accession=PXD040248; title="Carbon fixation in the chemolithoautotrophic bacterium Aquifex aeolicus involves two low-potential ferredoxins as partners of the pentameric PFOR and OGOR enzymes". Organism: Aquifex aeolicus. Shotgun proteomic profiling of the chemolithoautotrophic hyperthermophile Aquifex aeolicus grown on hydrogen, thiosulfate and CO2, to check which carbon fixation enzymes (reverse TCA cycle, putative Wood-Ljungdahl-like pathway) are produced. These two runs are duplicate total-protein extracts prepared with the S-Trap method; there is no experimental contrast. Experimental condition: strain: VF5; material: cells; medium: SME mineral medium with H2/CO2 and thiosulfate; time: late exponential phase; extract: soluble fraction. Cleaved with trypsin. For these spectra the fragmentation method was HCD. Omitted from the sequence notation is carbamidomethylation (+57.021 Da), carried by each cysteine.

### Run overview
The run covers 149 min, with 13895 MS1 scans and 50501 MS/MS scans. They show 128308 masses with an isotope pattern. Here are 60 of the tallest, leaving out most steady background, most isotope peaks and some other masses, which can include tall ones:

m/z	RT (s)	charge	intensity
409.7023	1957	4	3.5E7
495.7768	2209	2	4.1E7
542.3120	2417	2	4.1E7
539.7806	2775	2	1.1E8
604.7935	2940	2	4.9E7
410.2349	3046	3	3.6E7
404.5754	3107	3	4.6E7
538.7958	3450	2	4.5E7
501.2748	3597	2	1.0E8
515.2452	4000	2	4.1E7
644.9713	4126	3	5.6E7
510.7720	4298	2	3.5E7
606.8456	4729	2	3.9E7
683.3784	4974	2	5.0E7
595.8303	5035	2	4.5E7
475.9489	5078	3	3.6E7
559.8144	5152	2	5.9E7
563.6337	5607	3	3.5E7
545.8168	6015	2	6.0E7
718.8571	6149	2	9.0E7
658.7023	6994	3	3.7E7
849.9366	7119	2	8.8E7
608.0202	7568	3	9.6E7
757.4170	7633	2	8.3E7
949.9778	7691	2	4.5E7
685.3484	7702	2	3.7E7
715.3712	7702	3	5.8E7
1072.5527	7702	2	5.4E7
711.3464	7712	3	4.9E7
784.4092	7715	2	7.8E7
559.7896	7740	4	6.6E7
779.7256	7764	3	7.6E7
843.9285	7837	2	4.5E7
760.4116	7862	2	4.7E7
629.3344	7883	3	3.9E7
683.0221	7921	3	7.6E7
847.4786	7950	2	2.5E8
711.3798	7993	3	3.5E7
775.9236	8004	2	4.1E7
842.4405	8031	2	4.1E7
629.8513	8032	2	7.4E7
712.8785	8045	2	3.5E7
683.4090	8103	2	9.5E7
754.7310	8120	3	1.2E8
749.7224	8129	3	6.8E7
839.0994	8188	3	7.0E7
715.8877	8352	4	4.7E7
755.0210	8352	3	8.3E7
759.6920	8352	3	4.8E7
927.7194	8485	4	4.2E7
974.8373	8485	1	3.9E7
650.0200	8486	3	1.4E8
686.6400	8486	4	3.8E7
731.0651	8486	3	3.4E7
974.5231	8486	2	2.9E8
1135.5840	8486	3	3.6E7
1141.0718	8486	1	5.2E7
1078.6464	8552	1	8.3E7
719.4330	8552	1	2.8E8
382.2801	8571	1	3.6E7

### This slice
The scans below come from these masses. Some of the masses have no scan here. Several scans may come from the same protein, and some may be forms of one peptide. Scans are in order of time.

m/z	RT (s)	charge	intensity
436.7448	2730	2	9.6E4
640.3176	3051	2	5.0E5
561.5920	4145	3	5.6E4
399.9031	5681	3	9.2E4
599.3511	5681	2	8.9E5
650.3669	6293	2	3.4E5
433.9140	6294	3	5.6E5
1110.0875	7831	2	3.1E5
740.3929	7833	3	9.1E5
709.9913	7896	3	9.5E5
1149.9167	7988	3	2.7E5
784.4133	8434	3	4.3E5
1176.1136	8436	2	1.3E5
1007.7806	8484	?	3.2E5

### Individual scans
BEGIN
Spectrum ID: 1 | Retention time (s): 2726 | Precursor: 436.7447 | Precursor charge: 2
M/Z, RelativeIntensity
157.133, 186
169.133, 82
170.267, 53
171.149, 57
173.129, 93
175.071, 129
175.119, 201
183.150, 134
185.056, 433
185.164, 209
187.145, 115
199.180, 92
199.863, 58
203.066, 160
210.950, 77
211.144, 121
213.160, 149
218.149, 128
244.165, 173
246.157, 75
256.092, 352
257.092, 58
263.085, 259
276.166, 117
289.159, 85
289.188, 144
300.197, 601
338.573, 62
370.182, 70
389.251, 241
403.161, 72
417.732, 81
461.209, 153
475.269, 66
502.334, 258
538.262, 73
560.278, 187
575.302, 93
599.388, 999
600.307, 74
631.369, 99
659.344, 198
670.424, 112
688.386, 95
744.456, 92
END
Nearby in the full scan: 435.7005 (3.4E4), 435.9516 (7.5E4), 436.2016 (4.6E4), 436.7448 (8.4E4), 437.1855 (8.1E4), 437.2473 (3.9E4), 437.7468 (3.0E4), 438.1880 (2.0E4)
Annotation: 599.388 is y5, 300.197 is y5^2, 185.056 is b2-H2O, 256.092 is b3-H2O, 502.334 is y4, 389.251 is y3, 175.119 is y1, 203.066 is b2, 183.150 is internal PL-CO, 175.071 is a2, 211.144 is internal PL, 276.166 is y2, 670.424 is y6
Proposed sequence: DSAPLITR
P(correct): 99%

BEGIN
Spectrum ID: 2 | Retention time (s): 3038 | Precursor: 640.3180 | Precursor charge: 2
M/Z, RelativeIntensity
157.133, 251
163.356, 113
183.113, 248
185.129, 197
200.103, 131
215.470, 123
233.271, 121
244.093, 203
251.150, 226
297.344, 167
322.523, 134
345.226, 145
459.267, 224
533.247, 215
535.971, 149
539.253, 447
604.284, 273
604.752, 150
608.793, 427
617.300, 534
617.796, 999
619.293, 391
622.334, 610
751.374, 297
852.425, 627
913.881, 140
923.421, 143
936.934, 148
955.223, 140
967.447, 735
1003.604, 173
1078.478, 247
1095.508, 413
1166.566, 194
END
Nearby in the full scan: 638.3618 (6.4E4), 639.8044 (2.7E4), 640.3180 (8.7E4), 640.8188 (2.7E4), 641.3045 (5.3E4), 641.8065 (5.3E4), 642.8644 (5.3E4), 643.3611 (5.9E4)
Annotation: 967.447 is y8, 852.425 is y7, 622.334 is y5, 539.253 is y9-H2O^2, 1095.508 is y9, 751.374 is y6, 157.133 is a2, 1078.478 is y9-NH3, 459.267 is y4, 244.093 is internal QD, 185.129 is b2, 345.226 is y3, 200.103 is internal AQ
Proposed sequence: IAQDTEYNGIR
P(correct): 99%

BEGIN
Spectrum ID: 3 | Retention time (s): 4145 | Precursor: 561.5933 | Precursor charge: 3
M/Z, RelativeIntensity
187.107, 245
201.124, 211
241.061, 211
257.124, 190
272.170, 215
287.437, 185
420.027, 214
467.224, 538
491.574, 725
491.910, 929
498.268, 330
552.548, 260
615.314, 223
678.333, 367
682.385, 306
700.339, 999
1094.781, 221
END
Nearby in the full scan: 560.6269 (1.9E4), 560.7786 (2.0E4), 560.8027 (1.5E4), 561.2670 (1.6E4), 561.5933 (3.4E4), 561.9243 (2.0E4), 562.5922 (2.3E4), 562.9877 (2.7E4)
Annotation: -
Proposed sequence: unknown

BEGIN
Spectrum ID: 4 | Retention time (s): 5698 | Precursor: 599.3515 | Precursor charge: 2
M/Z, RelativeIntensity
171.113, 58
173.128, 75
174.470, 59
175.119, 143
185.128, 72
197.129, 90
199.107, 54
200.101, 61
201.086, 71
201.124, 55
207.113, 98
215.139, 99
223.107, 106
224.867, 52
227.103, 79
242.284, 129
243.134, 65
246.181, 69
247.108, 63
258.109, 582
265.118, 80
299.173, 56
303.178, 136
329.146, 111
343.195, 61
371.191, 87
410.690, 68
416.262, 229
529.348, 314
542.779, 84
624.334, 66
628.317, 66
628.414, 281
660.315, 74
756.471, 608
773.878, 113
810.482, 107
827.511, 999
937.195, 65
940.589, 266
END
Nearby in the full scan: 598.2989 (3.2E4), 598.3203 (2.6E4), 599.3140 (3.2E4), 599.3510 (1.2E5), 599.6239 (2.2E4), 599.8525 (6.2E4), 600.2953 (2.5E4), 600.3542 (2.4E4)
Annotation: 827.511 is y7, 756.471 is y6, 258.109 is b3, 529.348 is y4, 628.414 is y5, 940.589 is y8, 416.262 is y3, 175.119 is y1, 303.178 is y2, 810.482 is y7-NH3, 215.139 is internal EI-CO, 371.191 is b4, 185.128 is internal IA, 201.086 is internal AE, 243.134 is internal EI, 343.195 is a4, 299.173 is internal AQV
Proposed sequence: GAEIAQVLIQR
P(correct): 99%

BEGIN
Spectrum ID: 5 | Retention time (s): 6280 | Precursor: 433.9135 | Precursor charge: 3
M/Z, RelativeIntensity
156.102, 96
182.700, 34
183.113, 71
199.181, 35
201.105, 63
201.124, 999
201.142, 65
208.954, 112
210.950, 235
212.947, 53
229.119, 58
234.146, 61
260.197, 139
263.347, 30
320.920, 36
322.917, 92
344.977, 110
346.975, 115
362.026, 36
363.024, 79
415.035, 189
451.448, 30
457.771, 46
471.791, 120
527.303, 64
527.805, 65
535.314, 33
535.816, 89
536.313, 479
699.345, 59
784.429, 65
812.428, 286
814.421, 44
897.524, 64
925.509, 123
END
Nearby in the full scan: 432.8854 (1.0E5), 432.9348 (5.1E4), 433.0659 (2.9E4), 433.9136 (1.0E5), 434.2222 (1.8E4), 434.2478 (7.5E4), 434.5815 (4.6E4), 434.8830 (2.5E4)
Annotation: 201.124 is a2, 536.313 is y9^2, 260.197 is y2, 471.791 is y8^2, 527.805 is y9-NH3^2, 527.303 is y9-H2O^2, 229.119 is b2
Proposed sequence: DIENLRDAILK
P(correct): 90%

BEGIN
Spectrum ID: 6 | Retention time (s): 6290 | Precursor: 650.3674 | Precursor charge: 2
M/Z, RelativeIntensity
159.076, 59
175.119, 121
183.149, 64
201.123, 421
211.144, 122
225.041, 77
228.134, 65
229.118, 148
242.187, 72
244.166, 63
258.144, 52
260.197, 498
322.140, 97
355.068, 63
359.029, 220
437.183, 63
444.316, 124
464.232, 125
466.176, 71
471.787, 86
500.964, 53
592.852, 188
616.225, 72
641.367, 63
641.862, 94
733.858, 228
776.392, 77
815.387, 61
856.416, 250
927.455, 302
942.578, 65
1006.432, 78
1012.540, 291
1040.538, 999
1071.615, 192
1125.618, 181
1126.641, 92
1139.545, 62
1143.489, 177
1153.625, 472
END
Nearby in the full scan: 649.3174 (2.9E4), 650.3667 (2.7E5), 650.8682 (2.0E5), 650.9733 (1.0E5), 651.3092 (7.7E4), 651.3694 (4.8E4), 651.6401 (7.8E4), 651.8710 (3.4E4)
Same neutral mass as scan 5, in a different charge state and at about the same time. Shared peaks include scan 5's b2, y2 and y8^2.
Annotation: 1040.538 is b9, 260.197 is y2, 1153.625 is b10, 201.123 is a2, 927.455 is b8, 1012.540 is a9, 856.416 is b7, 1071.615 is y9, 592.852 is y10^2, 1125.618 is a10, 229.118 is b2, 464.232 is b8^2, 444.316 is y4, 641.862 is prec-NH3^2, 471.787 is y8^2, 242.187 is y2-H2O, 228.134 is internal NL, 942.578 is y8, 641.367 is prec-H2O^2
Proposed sequence: DIENLRDAILK
P(correct): 99%

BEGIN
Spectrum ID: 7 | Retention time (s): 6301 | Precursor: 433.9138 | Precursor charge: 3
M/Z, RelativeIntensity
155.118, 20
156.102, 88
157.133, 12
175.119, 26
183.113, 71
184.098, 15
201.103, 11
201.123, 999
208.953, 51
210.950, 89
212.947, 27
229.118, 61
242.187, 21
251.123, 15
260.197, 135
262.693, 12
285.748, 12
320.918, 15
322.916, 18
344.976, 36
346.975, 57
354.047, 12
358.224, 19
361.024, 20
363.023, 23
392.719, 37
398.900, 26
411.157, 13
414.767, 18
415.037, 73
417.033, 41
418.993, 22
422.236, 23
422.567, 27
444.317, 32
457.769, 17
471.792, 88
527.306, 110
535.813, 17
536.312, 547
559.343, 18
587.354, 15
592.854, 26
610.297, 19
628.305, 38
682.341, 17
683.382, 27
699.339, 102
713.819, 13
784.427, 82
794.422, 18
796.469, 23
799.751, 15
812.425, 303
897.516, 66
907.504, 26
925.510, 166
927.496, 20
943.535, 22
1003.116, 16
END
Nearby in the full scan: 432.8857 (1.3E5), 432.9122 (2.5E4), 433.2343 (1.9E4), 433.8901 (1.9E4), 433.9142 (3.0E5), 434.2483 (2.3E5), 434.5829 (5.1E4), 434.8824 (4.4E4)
The same neutral mass as scan 6, in a different charge state and at about the same time. Shared peaks include scan 6's b2, y2, y4, y8^2 and y10^2.
Annotation: 201.123 is a2, 536.312 is y9^2, 260.197 is y2, 527.306 is y9-H2O^2, 471.792 is y8^2, 229.118 is b2, 444.317 is y4, 592.854 is y10^2, 242.187 is y2-H2O, 358.224 is y6^2, 559.343 is y5, 414.767 is y7^2
Proposed sequence: DIENLRDAILK
P(correct): 99%

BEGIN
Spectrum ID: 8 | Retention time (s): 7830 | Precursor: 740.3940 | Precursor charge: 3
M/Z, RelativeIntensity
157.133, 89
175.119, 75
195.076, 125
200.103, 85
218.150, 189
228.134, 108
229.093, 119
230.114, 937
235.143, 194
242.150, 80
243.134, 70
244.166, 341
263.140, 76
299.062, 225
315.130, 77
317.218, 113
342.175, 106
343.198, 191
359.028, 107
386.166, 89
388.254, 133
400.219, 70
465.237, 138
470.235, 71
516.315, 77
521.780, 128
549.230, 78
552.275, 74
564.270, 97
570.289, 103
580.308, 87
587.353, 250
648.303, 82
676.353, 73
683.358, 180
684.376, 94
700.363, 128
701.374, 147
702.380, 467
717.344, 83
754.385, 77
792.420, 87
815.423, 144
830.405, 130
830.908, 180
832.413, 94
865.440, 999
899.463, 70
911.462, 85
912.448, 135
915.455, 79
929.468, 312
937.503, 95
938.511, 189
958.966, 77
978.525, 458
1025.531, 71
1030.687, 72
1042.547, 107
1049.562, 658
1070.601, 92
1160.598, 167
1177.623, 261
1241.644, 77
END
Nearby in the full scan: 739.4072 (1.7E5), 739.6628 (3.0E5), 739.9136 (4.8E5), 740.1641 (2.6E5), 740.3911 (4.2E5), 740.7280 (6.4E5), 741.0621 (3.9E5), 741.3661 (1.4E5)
Annotation: 865.440 is y8, 230.114 is b2, 1049.562 is y10, 702.380 is y7, 978.525 is y9, 929.468 is b9, 1177.623 is y11, 587.353 is y6, 343.198 is b3, 218.150 is y2, 1160.598 is y11-NH3, 815.423 is b8, 912.448 is b9-NH3, 388.254 is y4, 229.093 is internal NN, 317.218 is y3, 228.134 is internal IN, 1042.547 is b10, 342.175 is internal INN, 570.289 is b6-H2O, 386.166 is internal DAQA, 580.308 is y11-H2O^2, 911.462 is b9-H2O, 200.103 is internal QA, 242.150 is internal QI, 315.130 is internal DAQ, 1241.644 is b12, 516.315 is y5, 470.235 is internal NNLQ, 1025.531 is b10-NH3, 400.219 is b4
Proposed sequence: TQIGSTINNLQAIYDAQAVAK
P(correct): 99%

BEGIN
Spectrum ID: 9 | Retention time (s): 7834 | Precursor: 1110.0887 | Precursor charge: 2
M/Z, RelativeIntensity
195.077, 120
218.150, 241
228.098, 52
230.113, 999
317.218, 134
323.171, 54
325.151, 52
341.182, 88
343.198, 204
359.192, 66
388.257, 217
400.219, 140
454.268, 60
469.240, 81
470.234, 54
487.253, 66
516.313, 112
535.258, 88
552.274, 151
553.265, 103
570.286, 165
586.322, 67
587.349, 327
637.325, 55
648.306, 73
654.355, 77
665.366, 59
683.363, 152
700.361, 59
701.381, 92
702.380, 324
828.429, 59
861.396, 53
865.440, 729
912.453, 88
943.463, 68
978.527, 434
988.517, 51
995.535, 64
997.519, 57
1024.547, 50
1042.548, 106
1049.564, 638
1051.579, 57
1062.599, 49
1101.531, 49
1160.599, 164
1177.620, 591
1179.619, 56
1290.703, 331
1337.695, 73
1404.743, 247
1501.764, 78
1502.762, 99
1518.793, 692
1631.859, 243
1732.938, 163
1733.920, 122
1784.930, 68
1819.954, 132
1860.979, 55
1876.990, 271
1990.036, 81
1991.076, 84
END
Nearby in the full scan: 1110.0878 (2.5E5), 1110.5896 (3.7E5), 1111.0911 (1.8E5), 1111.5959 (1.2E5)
The same neutral mass as scan 8, in a different charge state and at about the same time. The peaks in common include that scan's y4, y5, y6, y7, y8, y9, y10 and y11.
Annotation: 230.113 is b2, 865.440 is y8, 1518.793 is y14, 1049.564 is y10, 1177.620 is y11, 978.527 is y9, 1290.703 is y12, 587.349 is y6, 702.380 is y7, 1876.990 is y18, 1404.743 is y13, 1631.859 is y15, 218.150 is y2, 388.257 is y4, 343.198 is b3, 570.286 is b6-H2O, 1160.599 is y11-NH3, 1732.938 is y16, 683.363 is b7-H2O, 400.219 is b4, 317.218 is y3, 1819.954 is y17, 516.313 is y5, 1042.548 is b10, 1502.762 is y14-NH3+i, 701.381 is b7, 912.453 is b9-NH3, 469.240 is b5-H2O, 1501.764 is y14-NH3, 1337.695 is b13-NH3, 487.253 is b5, 359.192 is internal IGST, 995.535 is y19^2, 470.234 is internal NNLQ, 1024.547 is b10-H2O
Proposed sequence: TQIGSTINNLQAIYDAQAVAK
P(correct): 99%

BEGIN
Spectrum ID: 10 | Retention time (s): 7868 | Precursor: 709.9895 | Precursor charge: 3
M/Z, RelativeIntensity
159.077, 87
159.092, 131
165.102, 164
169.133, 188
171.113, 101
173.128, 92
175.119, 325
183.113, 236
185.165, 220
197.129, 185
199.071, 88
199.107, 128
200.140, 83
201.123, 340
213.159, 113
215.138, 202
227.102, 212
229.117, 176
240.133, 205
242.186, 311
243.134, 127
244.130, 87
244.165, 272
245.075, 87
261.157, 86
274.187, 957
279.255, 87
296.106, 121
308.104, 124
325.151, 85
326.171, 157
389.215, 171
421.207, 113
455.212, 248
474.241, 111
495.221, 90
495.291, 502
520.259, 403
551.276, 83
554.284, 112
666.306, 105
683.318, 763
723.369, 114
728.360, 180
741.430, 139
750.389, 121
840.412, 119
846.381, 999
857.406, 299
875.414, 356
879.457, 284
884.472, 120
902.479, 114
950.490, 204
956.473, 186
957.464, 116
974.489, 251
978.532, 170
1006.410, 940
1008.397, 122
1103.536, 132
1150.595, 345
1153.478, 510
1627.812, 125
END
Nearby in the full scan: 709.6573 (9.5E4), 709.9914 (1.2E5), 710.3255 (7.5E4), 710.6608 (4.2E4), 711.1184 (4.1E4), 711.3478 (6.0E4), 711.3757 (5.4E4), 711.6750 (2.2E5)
Annotation: -
Proposed sequence: unknown
Some peaks fit a peptide that may have been co-isolated: EKYPEVEVFCYYMDVR, 3+, precursor 709.66. Ions: 175.119 is y1, 274.187 is y2, 389.215 is y3, 421.207 is b3, 520.259 is y4, 683.318 is y5, 846.381 is y6, 875.414 is b7, 974.489 is b8, 1006.410 is y7, 1153.478 is y8

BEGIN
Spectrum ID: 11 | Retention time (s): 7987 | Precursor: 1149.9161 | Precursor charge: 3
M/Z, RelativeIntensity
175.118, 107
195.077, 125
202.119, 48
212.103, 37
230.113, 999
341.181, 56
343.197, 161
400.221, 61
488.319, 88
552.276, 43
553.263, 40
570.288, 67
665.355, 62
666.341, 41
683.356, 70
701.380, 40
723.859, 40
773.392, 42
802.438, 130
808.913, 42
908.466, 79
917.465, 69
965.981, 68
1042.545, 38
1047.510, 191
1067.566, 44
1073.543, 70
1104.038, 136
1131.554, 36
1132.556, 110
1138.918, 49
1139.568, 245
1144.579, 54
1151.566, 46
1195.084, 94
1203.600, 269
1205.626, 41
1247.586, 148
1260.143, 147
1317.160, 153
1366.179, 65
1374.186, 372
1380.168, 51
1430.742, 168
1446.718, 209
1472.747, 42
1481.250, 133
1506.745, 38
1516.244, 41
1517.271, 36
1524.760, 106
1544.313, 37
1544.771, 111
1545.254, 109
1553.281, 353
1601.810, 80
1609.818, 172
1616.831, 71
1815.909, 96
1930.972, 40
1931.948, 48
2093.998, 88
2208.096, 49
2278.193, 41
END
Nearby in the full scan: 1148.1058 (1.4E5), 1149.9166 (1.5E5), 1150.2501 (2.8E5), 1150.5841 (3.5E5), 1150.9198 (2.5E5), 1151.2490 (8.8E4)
Against scan 9, this peptide measures about 1228.56 Da heavier. The peaks in common include scan 9's b2, b3, b4, b7 and b10. Moved by the same mass: scan 9's y2 to 1446.718 (y13 here), y4 to 1616.831 (y15 here), y6 to 1815.909 (y17 here), y7 to 1930.972 (y18 here), y8 to 2093.998 (y19 here).
Annotation: 230.113 is b2, 1374.186 is y25^2, 1553.281 is y29^2, 1203.600 is y22^2, 1139.568 is y21^2, 1446.718 is y13, 1047.510 is y19^2, 1609.818 is y30^2, 1430.742 is y26^2, 343.197 is b3, 1317.160 is y24^2, 1247.586 is y11, 1260.143 is y23^2, 1104.038 is y20^2, 1481.250 is y27^2, 802.438 is y7, 1544.771 is y29-NH3^2, 1132.556 is y10, 175.118 is y1, 1524.760 is y28^2, 1815.909 is y17, 1195.084 is y22-NH3^2, 2093.998 is y19, 488.319 is y4, 908.466 is y17^2, 1616.831 is y15, 1073.543 is y30^3, 917.465 is y8, 965.981 is y18^2, 570.288 is b6-H2O, 400.221 is b4, 202.119 is a2, 1472.747 is y27-NH3^2, 808.913 is y15^2, 773.392 is y14^2, 1516.244 is y28-NH3^2, 701.380 is b7, 1930.972 is y18, 723.859 is y13^2, 1042.545 is b10, 212.103 is b2-H2O
Proposed sequence: TQIGSTINNLQAIYDAQAVAKDNTDNAESIIR
P(correct): 99%

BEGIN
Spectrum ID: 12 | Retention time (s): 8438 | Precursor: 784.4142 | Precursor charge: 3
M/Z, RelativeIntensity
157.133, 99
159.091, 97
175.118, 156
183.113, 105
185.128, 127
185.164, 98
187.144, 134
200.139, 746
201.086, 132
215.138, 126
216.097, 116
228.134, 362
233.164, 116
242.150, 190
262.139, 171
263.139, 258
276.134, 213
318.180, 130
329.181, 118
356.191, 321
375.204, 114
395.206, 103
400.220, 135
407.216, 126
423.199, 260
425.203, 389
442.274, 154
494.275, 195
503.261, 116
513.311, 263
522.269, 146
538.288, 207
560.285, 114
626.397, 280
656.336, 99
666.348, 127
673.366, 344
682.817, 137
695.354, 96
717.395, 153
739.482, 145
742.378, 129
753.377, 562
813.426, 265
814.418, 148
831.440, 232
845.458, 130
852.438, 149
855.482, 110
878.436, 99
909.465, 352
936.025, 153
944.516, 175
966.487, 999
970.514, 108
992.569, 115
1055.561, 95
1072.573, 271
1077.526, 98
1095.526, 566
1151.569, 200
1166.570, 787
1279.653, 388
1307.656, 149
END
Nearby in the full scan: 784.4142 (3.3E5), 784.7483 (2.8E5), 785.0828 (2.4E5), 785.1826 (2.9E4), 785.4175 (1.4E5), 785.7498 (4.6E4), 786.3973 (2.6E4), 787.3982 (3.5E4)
Annotation: 966.487 is y9, 1166.570 is y11, 200.139 is a2, 1095.526 is y10, 753.377 is y6, 425.203 is y3, 1279.653 is y12, 228.134 is b2, 909.465 is y8, 673.366 is b6, 356.191 is b3, 1072.573 is b10, 813.426 is b8-H2O, 831.440 is b8, 276.134 is internal QF, 538.288 is y4, 242.150 is internal IQ, 944.516 is b9, 262.139 is y2, 852.438 is y7, 814.418 is b8-NH3, 400.220 is internal SALQ, 201.086 is internal AE, 318.180 is internal FGI, 742.378 is b7-H2O, 666.348 is y5, 185.128 is internal AL, 329.181 is internal SQI, 503.261 is b4, 216.097 is internal SQ, 560.285 is b5, 157.133 is internal AL-CO, 656.336 is b6-NH3, 1077.526 is y10-H2O, 695.354 is y13-H2O^2, 1055.561 is b10-NH3
Proposed sequence: NIQFGISALQIAEGGVSQIYDK
P(correct): 99%

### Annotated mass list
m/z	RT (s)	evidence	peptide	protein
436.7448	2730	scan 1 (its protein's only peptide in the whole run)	DSAPLITR	3-deoxy-D-manno-octulosonate 8-phosphate phosphatase (O67920) (rests on one peptide)
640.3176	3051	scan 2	IAQDTEYNGIR	flaA
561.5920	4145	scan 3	unassigned	-
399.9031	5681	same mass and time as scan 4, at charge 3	GAEIAQVLIQR	flaA
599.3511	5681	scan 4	GAEIAQVLIQR	flaA
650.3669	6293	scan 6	DIENLRDAILK	flaA
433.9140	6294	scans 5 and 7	DIENLRDAILK	flaA
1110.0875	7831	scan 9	TQIGSTINNLQAIYDAQAVAK	flaA
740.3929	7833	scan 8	TQIGSTINNLQAIYDAQAVAK	flaA
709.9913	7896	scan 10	unassigned	-
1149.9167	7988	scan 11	TQIGSTINNLQAIYDAQAVAKDNTDNAESIIR	flaA
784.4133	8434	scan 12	NIQFGISALQIAEGGVSQIYDK	flaA
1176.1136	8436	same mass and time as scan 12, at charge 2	NIQFGISALQIAEGGVSQIYDK	flaA
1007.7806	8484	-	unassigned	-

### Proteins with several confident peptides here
- Scans 2, 4, 5, 6, 7, 8, 9, 11 and 12: 6 peptides of Flagellin (flaA, O67803). These scans cover residues 67-88, 115-136, 427-437 and 447-478 of its 518 residues.